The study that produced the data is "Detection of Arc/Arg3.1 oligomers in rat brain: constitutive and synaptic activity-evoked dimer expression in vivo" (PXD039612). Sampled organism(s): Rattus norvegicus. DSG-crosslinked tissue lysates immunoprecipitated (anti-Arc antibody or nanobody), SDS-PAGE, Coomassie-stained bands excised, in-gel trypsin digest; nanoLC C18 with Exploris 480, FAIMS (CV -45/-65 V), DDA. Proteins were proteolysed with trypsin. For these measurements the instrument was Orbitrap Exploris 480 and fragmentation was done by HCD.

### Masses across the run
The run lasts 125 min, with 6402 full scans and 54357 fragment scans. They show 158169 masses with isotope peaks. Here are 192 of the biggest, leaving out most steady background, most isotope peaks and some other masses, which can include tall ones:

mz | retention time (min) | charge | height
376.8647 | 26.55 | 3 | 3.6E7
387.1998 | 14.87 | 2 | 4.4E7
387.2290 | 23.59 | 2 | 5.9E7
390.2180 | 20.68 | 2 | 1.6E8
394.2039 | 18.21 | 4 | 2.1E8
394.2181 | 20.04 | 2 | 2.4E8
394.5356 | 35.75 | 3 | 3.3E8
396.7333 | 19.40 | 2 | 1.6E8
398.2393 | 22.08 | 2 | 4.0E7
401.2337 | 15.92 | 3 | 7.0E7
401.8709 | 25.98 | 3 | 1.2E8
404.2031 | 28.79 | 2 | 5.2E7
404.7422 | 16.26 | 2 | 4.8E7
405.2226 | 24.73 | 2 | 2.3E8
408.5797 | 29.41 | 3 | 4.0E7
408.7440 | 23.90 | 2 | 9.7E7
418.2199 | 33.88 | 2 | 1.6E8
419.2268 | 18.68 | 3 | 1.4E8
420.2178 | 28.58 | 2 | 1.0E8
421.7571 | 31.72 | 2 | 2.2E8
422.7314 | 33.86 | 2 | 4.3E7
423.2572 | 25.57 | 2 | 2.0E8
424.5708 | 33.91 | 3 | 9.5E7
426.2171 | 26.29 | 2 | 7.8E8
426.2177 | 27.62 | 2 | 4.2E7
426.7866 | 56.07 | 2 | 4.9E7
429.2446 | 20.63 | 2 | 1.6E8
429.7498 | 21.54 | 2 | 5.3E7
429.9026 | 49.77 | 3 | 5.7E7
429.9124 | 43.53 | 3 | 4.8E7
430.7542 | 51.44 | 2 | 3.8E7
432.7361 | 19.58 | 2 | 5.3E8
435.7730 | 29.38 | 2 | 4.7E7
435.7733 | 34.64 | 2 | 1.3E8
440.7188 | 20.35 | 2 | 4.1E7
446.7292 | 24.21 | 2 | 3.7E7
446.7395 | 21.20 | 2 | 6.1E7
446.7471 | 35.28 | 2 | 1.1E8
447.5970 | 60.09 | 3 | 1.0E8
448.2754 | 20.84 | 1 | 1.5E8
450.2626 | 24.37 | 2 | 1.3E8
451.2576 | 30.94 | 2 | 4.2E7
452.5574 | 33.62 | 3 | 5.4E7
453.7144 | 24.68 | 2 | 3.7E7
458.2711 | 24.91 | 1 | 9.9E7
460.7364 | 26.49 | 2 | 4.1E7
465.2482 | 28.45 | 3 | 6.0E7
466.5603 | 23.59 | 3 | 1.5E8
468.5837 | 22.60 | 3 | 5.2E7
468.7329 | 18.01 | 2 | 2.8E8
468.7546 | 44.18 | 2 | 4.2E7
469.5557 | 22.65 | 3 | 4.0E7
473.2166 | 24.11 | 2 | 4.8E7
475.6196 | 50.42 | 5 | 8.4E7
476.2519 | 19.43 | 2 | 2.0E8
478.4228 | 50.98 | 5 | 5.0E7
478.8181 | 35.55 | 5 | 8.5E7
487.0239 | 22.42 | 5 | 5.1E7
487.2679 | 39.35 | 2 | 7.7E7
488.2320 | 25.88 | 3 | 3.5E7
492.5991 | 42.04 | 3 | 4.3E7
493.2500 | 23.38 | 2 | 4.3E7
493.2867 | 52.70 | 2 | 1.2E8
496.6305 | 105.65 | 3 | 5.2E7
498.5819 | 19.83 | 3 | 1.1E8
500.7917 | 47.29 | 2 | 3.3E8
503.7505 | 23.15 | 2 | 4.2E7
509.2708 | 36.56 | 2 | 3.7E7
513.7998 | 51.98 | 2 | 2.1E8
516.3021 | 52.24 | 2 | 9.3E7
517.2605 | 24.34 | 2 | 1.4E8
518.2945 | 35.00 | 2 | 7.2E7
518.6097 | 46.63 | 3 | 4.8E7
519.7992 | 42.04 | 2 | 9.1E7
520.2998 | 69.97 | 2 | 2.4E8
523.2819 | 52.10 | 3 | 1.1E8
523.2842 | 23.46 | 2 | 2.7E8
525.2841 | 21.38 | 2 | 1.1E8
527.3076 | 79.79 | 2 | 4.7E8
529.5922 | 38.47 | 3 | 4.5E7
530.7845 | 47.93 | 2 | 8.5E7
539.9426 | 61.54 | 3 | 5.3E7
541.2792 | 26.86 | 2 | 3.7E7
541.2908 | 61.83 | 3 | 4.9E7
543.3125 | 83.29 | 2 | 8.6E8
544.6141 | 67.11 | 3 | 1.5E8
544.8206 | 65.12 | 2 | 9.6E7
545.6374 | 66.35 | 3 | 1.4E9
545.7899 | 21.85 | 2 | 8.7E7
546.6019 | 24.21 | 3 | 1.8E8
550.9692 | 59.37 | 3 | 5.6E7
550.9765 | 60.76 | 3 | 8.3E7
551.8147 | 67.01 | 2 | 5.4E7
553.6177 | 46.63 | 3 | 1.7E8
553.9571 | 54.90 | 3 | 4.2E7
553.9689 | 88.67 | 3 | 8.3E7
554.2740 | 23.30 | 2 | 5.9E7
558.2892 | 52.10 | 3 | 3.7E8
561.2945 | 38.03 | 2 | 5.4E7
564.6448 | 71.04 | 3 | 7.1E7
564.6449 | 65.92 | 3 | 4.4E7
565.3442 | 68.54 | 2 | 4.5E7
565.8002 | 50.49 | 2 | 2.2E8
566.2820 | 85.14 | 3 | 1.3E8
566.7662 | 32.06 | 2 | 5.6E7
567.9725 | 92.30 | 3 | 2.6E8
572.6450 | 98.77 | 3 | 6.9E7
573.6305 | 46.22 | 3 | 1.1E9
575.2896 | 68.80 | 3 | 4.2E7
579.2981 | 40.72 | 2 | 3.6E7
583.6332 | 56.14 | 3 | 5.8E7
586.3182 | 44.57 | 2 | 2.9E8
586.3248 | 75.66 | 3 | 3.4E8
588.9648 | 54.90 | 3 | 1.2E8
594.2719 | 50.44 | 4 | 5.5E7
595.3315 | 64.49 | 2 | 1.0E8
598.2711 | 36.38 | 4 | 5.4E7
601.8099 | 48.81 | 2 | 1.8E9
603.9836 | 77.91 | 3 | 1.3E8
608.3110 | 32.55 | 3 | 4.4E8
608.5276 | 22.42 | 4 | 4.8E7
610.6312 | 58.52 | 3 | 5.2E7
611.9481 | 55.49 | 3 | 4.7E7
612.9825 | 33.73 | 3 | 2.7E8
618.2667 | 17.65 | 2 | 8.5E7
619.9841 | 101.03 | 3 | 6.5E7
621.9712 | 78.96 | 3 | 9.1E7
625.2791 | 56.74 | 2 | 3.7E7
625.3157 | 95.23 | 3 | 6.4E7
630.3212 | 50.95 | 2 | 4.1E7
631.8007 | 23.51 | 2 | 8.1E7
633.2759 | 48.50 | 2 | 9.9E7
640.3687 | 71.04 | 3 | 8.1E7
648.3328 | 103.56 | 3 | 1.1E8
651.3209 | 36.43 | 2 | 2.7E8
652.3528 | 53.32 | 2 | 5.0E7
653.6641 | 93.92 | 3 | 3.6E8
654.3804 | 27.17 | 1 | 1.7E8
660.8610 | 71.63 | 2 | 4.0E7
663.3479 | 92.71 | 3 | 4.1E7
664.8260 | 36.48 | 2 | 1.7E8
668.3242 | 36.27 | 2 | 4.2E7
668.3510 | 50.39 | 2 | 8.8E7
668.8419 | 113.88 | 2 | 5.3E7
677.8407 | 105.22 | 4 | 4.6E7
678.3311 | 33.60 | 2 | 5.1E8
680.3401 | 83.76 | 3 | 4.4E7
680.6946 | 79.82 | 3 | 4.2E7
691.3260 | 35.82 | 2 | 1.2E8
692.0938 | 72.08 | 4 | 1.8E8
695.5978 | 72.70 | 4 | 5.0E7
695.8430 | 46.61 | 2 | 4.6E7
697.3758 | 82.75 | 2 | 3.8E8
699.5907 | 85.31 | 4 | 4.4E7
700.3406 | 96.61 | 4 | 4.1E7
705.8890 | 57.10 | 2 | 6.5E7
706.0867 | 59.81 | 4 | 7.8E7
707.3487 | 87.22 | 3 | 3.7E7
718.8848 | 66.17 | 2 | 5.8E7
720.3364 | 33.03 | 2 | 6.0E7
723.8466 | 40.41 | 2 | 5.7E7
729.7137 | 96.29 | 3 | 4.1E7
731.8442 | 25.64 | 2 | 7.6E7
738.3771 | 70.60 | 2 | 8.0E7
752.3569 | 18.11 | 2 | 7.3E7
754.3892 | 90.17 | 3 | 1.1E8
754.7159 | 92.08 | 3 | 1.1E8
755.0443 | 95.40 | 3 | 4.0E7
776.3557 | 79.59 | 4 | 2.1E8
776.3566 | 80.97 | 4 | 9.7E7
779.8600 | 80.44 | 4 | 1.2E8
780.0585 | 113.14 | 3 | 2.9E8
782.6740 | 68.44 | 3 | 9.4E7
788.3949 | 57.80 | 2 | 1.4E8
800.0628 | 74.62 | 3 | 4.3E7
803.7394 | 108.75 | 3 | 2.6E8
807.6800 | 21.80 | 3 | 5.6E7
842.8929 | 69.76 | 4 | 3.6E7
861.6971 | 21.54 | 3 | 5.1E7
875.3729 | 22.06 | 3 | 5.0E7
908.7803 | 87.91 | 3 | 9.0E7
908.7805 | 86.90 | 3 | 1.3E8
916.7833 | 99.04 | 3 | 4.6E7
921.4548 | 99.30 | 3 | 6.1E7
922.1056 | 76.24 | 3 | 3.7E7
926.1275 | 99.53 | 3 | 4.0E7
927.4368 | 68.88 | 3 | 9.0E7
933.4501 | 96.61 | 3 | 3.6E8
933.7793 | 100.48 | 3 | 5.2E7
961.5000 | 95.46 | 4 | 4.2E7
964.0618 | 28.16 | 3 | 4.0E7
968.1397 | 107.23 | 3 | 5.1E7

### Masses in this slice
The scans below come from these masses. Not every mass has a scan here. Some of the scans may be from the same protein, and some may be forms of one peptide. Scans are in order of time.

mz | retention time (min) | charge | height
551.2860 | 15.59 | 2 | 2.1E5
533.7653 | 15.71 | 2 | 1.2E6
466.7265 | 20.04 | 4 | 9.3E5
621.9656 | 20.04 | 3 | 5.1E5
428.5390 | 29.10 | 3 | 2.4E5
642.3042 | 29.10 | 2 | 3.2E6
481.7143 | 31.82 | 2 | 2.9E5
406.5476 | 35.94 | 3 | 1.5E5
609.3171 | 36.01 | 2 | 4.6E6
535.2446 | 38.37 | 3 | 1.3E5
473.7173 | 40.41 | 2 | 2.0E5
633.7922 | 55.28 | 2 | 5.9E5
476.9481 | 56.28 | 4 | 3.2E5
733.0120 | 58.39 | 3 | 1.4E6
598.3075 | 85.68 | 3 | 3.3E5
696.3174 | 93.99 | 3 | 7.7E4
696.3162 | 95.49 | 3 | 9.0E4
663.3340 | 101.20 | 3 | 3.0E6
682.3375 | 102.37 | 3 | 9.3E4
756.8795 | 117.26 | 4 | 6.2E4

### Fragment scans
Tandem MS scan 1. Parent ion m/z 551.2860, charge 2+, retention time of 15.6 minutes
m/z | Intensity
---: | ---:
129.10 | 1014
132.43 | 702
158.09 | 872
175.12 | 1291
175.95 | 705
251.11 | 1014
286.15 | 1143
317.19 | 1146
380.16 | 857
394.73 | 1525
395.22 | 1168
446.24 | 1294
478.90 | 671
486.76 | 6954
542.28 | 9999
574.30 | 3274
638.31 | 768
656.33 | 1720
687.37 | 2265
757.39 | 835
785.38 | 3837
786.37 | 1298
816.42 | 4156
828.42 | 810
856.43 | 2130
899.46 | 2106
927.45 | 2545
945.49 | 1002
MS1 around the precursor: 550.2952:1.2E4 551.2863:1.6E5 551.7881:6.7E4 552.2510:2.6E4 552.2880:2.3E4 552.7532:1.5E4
Interpreted peaks:
175.12 y1+
317.19 y3+
446.24 y4+
574.30 y5+
687.37 y6+
816.42 y7+
486.76 y8++
286.15 b2+
656.33 b5+
785.38 b6+
856.43 b7+
927.45 b8+
158.09 y1-NH3+
828.42 a7+
899.46 a8+
542.28 parent-H2O++
Best hit: ERELQEAAR (99%)

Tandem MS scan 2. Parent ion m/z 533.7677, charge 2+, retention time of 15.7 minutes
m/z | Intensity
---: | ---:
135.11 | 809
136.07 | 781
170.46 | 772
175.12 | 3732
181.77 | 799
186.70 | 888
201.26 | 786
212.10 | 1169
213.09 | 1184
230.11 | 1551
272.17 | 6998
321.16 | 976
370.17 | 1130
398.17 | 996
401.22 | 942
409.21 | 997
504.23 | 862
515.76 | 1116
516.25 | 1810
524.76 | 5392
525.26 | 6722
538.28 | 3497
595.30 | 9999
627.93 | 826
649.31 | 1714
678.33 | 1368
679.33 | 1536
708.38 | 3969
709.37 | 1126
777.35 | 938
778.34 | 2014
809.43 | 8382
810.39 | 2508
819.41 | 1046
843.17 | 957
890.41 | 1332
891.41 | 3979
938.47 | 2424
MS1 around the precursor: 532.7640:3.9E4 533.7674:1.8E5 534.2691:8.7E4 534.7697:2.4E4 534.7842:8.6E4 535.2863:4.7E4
Interpreted peaks:
175.12 y1+
272.17 y2+
401.22 y3+
538.28 y4+
595.30 y5+
708.38 y6+
809.43 y7+
938.47 y8+
777.35 b7-H2O+
778.34 b7-NH3+
230.11 a2+
524.76 parent-H2O++
525.26 parent-NH3++
Best hit: QETLGHEPR (99%)

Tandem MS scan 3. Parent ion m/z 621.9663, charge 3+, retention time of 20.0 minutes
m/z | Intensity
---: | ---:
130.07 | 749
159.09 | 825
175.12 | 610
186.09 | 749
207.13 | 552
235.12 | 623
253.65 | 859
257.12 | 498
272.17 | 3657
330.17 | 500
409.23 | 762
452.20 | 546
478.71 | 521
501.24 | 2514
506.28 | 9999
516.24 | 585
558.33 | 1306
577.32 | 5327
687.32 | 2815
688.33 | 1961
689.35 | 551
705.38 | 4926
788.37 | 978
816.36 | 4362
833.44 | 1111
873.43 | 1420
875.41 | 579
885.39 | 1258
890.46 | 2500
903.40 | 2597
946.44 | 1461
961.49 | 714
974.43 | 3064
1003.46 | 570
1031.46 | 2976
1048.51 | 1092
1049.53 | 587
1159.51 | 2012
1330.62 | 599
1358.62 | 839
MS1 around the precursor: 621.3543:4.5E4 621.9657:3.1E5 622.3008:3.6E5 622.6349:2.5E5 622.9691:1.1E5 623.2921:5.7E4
Interpreted peaks:
175.12 y1+
272.17 y2+
409.23 y3+
506.28 y4+
253.65 y4++
577.32 y5+
705.38 y6+
833.44 y7+
890.46 y8+
961.49 y9+
501.24 b4+
687.32 b5+
816.36 b6+
903.40 b7+
452.20 b7++
974.43 b8+
1031.46 b9+
1159.51 b10+
873.43 y8-NH3+
885.39 b7-H2O+
478.71 b8-H2O++
788.37 a6+
946.44 a8+
1003.46 a9+
186.09 internal GQ
207.13 internal PH-CO
235.12 internal PH
257.12 internal QQ
159.09 imm W
Best hit: SRQEWESAGQQAPHPR (99%)

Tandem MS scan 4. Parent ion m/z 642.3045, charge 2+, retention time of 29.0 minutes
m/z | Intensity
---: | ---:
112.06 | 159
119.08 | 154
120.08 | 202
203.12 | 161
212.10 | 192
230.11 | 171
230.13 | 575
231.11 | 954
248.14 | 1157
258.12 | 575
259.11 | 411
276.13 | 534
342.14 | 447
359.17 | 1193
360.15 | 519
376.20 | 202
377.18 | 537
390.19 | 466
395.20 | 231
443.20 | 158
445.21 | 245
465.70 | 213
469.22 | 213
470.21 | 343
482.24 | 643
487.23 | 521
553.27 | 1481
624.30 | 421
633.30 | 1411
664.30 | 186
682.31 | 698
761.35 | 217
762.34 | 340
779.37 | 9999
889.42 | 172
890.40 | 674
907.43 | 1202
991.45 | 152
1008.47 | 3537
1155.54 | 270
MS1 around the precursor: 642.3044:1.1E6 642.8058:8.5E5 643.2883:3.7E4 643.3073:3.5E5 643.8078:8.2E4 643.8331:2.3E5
Interpreted peaks:
395.20 y3+
482.24 y4+
553.27 y5+
682.31 y6+
779.37 y7+
390.19 y7++
907.43 y8+
1008.47 y9+
1155.54 y10+
276.13 b2+
377.18 b3+
664.30 y6-H2O+
761.35 y7-H2O+
762.34 y7-NH3+
890.40 y8-NH3+
445.21 y8-H2O++
991.45 y9-NH3+
258.12 b2-H2O+
259.11 b2-NH3+
359.17 b3-H2O+
360.15 b3-NH3+
487.23 b4-H2O+
248.14 a2+
633.30 parent-H2O++
120.08 imm F
Best hit: QFTQPEASYGR (99%)

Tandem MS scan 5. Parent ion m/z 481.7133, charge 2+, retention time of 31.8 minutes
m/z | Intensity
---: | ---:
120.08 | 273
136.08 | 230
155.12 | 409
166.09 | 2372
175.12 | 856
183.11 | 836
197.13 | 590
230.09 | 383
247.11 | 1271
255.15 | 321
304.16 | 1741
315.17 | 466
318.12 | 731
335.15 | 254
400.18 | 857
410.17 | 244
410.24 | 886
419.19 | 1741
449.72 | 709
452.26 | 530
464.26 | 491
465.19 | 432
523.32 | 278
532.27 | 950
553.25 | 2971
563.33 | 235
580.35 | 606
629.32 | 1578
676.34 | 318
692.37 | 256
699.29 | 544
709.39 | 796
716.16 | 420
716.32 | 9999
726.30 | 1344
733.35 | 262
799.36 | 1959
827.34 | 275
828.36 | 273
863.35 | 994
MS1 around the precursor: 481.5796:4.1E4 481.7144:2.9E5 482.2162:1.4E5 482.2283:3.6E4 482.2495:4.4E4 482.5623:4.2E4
Interpreted peaks:
175.12 y1+
335.15 y2+
553.25 y4+
716.32 y5+
863.35 y6+
247.11 b2+
410.17 b3+
318.12 y2-NH3+
465.19 y3-NH3+
699.29 y5-NH3+
799.36 y6-CH4SO+
183.11 b2-CH4SO+
449.72 parent-CH4SO++
120.08 imm F
136.08 imm Y
Best hit: VM[+15.9949]YAFC[+57.0215]R (99%)

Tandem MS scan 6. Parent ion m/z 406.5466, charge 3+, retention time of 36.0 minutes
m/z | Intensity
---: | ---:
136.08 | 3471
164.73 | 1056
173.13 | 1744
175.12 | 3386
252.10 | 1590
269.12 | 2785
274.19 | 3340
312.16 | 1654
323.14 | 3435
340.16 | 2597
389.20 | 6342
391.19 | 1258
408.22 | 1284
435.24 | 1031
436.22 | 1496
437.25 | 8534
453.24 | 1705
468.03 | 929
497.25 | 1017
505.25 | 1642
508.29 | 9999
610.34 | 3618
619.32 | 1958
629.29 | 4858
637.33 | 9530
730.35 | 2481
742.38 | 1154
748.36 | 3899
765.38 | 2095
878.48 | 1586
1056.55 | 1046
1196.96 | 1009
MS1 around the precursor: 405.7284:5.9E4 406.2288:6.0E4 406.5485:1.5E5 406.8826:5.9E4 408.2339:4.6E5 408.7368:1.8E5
Interpreted peaks:
175.12 y1+
274.19 y2+
437.25 y3+
508.29 y4+
637.33 y5+
765.38 y6+
878.48 y7+
269.12 b3+
340.16 b4+
453.24 b5+
619.32 y5-H2O+
748.36 y6-NH3+
252.10 b3-NH3+
323.14 b4-NH3+
435.24 b5-H2O+
436.22 b5-NH3+
312.16 a4+
136.08 imm Y
Best hit: NGPALQEAYVR (99%)

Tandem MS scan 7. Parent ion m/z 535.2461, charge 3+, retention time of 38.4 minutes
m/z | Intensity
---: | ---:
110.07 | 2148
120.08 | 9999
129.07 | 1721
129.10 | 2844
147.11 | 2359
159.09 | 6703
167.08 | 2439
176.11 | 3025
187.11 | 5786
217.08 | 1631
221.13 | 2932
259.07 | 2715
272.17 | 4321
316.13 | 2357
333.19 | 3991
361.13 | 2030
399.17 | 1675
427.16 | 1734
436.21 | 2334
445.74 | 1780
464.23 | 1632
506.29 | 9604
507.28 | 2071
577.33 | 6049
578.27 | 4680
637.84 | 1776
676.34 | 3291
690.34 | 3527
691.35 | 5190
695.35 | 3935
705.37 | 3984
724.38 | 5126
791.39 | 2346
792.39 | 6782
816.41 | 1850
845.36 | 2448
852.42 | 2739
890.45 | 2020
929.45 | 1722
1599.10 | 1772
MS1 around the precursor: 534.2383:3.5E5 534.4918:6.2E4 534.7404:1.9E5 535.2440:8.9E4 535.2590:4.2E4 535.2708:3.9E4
Compared with scan 3, the neutral mass is about 260.16 Da lighter. Recurring here: scan 3's y2+, y4+, y5+, y6+ and y8+. Shifted by that mass: that scan's b5+ to 427.16 (b3+ here).
Interpreted peaks:
272.17 y2+
506.29 y4+
577.33 y5+
705.37 y6+
890.45 y8+
445.74 y8++
427.16 b3+
816.41 y7-NH3+
399.17 a3+
110.07 imm H
159.09 imm W
Best hit: [-17.0265]-QEWESAGQQAPHPR (90%)

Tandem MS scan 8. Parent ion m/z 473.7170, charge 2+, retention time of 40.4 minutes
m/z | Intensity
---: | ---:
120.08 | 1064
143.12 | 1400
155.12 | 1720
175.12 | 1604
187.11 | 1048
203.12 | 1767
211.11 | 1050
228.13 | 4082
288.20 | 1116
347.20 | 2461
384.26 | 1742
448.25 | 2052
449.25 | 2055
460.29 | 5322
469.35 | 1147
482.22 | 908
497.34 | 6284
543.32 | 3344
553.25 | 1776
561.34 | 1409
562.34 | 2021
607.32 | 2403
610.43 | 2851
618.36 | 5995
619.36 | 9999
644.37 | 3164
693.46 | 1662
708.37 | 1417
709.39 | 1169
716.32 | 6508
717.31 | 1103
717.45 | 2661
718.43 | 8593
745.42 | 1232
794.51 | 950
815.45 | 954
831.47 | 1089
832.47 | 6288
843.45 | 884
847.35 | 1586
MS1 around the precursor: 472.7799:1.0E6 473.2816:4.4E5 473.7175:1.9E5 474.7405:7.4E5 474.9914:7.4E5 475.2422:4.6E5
Against scan 5, the neutral mass is about 15.99 Da lighter. The peaks in common include that scan's y1+, y4+ and y5+. Moved by the same mass: scan 5's y6+ to 847.35.
Interpreted peaks:
175.12 y1+
482.22 y3+
553.25 y4+
716.32 y5+
847.35 y6+
203.12 a2+
120.08 imm F
Best hit: VMYAFC[+57.0215]R (90%)

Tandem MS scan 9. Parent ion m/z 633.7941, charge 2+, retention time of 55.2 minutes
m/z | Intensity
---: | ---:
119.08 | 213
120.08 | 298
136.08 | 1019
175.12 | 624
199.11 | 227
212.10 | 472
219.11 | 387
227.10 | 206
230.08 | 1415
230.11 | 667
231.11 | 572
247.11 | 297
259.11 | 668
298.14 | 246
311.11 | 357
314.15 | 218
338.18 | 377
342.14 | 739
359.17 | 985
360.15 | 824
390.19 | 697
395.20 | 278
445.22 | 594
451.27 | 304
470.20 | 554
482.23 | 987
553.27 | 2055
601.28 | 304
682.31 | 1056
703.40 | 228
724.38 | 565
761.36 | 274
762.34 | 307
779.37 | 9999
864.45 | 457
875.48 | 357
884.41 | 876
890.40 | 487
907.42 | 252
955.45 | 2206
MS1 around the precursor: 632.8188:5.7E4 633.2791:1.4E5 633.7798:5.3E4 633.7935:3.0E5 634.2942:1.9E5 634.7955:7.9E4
Compared with scan 4, this peptide measures about 17.02 Da lighter. Recurring here: scan 4's y3+, y4+, y5+, y6+, y7+, y7++ and y8+. Shifted by that mass: that scan's b2+ to 259.11, b3+ to 360.15.
Interpreted peaks:
175.12 y1+
395.20 y3+
482.23 y4+
553.27 y5+
682.31 y6+
779.37 y7+
390.19 y7++
907.42 y8+
259.11 b2+
360.15 b3+
761.36 y7-H2O+
762.34 y7-NH3+
890.40 y8-NH3+
445.22 y8-H2O++
342.14 b3-H2O+
470.20 b4-H2O+
231.11 a2+
199.11 internal PE-CO
212.10 internal TQ-H2O
227.10 internal PE
230.11 internal TQ
298.14 internal PEA
120.08 imm F
136.08 imm Y
Best hit: [-17.0265]-QFTQPEASYGR (99%)
Further peaks fit a co-eluting peptide: YM[+15.9949]AC[+57.0215]C[+57.0215]LLYR [z=2] - b2+ 311.11, y2+ 338.18, y3+ 451.27, y5+ 724.38, y6+ 884.41, y7+ 955.45

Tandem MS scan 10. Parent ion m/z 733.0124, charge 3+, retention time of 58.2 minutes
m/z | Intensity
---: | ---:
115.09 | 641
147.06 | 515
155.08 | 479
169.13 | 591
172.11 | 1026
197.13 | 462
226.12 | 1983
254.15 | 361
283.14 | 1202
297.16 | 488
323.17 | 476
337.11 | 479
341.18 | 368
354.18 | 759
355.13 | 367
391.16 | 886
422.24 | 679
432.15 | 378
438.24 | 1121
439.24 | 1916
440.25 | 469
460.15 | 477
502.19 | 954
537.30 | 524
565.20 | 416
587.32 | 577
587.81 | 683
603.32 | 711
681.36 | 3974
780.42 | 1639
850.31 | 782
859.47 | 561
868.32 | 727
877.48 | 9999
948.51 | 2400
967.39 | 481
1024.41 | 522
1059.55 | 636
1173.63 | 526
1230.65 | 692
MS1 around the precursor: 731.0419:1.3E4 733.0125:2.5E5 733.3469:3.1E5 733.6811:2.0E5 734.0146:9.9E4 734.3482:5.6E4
Interpreted peaks:
438.24 y3+
537.30 y4+
681.36 y6+
341.18 y6++
780.42 y7+
877.48 y8+
439.24 y8++
948.51 y9+
1173.63 y11+
587.32 y11++
1230.65 y12+
868.32 b7+
967.39 b8+
1024.41 b9+
859.47 y8-H2O+
1059.55 y10-NH3+
460.15 b4-H2O+
850.31 b7-H2O+
155.08 internal GP
169.13 internal PV-CO
197.13 internal PV
226.12 internal PQ
254.15 internal VGP
283.14 internal GPQ
297.16 internal PQA
354.18 internal GPQA
391.16 internal FQD
440.25 internal PVGSV
603.32 internal PVGSVY
587.81 y11++ isotope
Best hit: E[+14.0157]SSC[+57.0215]FQDVGPQAPVGSVYQK (35%); alternatively ESSC[+57.0215]FQD[+14.0157]VGPQAPVGSVYQK (5%)
Localization is not certain.

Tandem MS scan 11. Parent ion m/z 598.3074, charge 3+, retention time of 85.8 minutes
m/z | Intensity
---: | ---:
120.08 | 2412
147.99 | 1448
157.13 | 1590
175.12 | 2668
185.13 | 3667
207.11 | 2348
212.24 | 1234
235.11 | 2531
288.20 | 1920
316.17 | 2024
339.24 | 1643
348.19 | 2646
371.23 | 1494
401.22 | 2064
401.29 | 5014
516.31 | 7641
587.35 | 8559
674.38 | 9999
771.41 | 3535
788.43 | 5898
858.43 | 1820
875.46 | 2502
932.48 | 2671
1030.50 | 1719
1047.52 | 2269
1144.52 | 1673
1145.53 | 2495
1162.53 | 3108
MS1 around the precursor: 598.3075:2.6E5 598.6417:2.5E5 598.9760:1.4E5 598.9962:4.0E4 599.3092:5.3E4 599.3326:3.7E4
Interpreted peaks:
175.12 y1+
288.20 y2+
401.29 y3+
516.31 y4+
587.35 y5+
674.38 y6+
788.43 y7+
875.46 y8+
932.48 y9+
1162.53 y11+
185.13 b2+
371.23 b4+
771.41 y7-NH3+
858.43 y8-NH3+
1144.52 y11-H2O+
157.13 a2+
207.11 internal SF-CO
235.11 internal SF
348.19 internal SFL
120.08 imm F
Best hit: IAVSFLDDGSNSADLIR (99%)

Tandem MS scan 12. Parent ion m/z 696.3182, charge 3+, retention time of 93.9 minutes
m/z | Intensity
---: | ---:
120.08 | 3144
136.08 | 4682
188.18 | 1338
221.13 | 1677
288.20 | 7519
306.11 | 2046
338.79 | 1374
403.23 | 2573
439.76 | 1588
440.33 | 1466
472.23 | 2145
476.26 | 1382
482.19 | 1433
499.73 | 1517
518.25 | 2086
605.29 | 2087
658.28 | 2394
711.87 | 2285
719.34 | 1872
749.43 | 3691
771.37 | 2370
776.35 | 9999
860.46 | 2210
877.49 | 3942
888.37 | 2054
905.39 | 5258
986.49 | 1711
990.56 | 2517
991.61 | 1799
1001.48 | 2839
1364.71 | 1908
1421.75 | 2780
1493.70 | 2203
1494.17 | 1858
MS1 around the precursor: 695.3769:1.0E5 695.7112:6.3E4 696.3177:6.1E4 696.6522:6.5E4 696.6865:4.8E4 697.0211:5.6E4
Interpreted peaks:
288.20 y2+
403.23 y3+
518.25 y4+
605.29 y5+
719.34 y6+
776.35 y7+
905.39 y8+
658.28 b6+
771.37 b7+
888.37 y8-NH3+
1001.48 b9-H2O+
120.08 imm F
136.08 imm Y
Best hit: SPTDWALFTYEGNSN[+0.9840]DIR (98%)

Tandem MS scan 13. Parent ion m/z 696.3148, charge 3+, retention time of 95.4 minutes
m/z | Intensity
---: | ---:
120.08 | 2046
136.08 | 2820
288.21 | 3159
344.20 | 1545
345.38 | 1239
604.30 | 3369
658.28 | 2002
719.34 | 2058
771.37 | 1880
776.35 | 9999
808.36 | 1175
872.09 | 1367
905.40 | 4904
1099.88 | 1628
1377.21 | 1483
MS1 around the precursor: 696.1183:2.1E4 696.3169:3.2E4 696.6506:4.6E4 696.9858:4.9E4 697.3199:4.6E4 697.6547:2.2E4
Same precursor as scan 12. A modification may sit on another residue here, which would move the fragments between the two sites. Recurring here: that scan's b6+, b7+, y2+, y6+, y7+ and y8+.
Interpreted peaks:
288.21 y2+
604.30 y5+
719.34 y6+
776.35 y7+
905.40 y8+
658.28 b6+
771.37 b7+
120.08 imm F
136.08 imm Y
Best hit: SPTDWALFTYEGN[+0.9840]SNDIR (80%); alternatively SPTDWALFTYEGNSN[+0.9840]DIR (5%)
Localization is not certain.

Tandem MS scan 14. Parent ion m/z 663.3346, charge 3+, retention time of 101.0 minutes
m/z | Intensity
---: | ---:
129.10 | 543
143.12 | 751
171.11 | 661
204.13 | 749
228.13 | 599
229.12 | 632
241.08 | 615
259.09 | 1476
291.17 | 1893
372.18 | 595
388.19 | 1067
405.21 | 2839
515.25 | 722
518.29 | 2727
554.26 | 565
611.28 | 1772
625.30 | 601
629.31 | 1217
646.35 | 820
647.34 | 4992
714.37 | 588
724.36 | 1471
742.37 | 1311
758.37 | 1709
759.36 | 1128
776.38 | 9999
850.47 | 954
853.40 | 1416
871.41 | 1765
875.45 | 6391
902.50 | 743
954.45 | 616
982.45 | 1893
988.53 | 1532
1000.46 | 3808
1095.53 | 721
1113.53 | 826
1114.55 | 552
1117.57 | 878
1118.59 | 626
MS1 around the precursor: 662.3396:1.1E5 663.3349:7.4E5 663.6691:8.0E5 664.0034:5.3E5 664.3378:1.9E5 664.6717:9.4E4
Interpreted peaks:
204.13 y2+
291.17 y3+
405.21 y4+
518.29 y5+
647.34 y6+
776.38 y7+
875.45 y8+
988.53 y9+
1117.57 y10+
171.11 b2+
228.13 b3+
515.25 b6+
742.37 b9+
871.41 b10+
1000.46 b11+
129.10 y1-H2O+
388.19 y4-NH3+
758.37 y7-H2O+
554.26 b7-H2O+
611.28 b8-H2O+
724.36 b9-H2O+
853.40 b10-H2O+
982.45 b11-H2O+
1095.53 b12-H2O+
143.12 a2+
229.12 internal VE
241.08 internal EE-H2O
259.09 internal EE
372.18 internal LEE
Best hit: VAGTGEGGLEELVEELNSGK (99%)

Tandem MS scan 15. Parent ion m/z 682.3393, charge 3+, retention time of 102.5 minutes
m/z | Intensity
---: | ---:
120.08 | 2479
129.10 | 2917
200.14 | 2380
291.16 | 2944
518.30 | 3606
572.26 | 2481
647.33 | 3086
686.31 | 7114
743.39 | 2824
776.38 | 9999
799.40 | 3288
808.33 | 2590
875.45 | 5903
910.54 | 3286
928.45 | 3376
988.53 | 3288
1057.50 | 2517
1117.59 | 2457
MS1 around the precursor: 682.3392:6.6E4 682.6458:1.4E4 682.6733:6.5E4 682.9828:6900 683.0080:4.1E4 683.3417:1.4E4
Relative to scan 14, this peptide measures about 57.01 Da heavier. Shared peaks include that scan's y3+, y5+, y6+, y7+, y8+, y9+ and y10+. Shifted by that mass: that scan's b6+ to 572.26, b9+ to 799.40, b10+ to 928.45.
Interpreted peaks:
291.16 y3+
518.30 y5+
647.33 y6+
776.38 y7+
875.45 y8+
988.53 y9+
1117.59 y10+
572.26 b6+
686.31 b8+
799.40 b9+
928.45 b10+
1057.50 b11+
129.10 a1+
200.14 a2+
Best hit: [+57.0215]-VAGTGEGGLEELVEELNSGK (70%)

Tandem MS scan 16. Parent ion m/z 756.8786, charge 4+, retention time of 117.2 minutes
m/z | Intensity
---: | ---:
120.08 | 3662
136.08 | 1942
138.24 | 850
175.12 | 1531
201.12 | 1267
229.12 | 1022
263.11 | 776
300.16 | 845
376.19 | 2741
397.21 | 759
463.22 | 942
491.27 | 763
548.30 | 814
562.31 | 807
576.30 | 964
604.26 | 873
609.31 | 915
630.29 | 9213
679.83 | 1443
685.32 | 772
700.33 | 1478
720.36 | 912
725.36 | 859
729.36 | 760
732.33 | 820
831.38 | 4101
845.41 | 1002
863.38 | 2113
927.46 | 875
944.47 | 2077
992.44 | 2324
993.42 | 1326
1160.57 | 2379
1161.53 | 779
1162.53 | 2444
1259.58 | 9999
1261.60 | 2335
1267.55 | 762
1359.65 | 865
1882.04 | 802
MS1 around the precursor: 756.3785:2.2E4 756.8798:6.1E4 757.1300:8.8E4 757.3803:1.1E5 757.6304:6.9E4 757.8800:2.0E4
Interpreted peaks:
175.12 y1+
700.33 y5+
863.38 y6+
992.44 y7+
1162.53 y9+
1259.58 y10+
630.29 y10++
679.83 y11++
831.38 b7+
944.47 b8+
685.32 b6-H2O+
927.46 b8-NH3+
1160.57 b10-H2O+
1161.53 b10-NH3+
201.12 internal SI
229.12 internal DI
300.16 internal GLE
376.19 internal IFD
397.21 internal PGLE
604.26 internal PFTEE
120.08 imm F
136.08 imm Y
Best hit: VPFTEEQLFSIFDIVPGLEYC[+57.0215]EVHR (90%)

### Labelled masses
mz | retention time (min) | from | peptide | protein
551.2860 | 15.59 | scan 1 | ERELQEAAR | Dbnl
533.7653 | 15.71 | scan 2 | QETLGHEPR | Rbm45
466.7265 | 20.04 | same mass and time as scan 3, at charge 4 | SRQEWESAGQQAPHPR | Dbnl
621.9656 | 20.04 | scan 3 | SRQEWESAGQQAPHPR | Dbnl
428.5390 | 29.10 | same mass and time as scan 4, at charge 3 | QFTQPEASYGR | Dbnl
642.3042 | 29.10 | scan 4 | QFTQPEASYGR | Dbnl
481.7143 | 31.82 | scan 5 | VM[+15.9949]YAFC[+57.0215]R | Dbnl
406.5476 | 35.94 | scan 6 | NGPALQEAYVR | Dbnl
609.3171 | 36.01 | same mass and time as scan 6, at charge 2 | NGPALQEAYVR | Dbnl
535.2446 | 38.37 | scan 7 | [-17.0265]-QEWESAGQQAPHPR | Dbnl
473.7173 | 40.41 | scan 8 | VMYAFC[+57.0215]R | Dbnl
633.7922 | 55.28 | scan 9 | [-17.0265]-QFTQPEASYGR | Dbnl
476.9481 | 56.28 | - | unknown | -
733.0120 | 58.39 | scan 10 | E[+14.0157]SSC[+57.0215]FQDVGPQAPVGSVYQK (only a guess) | Dbnl, if the peptide is right
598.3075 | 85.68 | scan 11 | IAVSFLDDGSNSADLIR | Rbm45
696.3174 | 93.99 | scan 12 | SPTDWALFTYEGNSN[+0.9840]DIR | Dbnl
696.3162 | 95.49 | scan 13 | SPTDWALFTYEGN[+0.9840]SNDIR (site uncertain) | Dbnl
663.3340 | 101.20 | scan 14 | VAGTGEGGLEELVEELNSGK | Dbnl
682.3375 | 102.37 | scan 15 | [+57.0215]-VAGTGEGGLEELVEELNSGK (uncertain) | Dbnl, if the peptide is right
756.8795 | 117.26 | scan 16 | VPFTEEQLFSIFDIVPGLEYC[+57.0215]EVHR | Rbm45

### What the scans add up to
- Scans 1, 3, 4, 5, 6, 7, 8, 9, 12, 13 and 14: 8 peptides of Drebrin-like protein (Dbnl, Q9JHL4). These scans cover residues 8-18, 24-68, 211-219, 251-266 and 297-307 of its 436 residues. Scans 10 and 15 may belong here too.
- Scans 2, 11 and 16: 3 peptides of RNA-binding protein 45 (Rbm45, Q8CFD1). These scans cover residues 210-218, 256-280 and 317-333 of its 476 residues.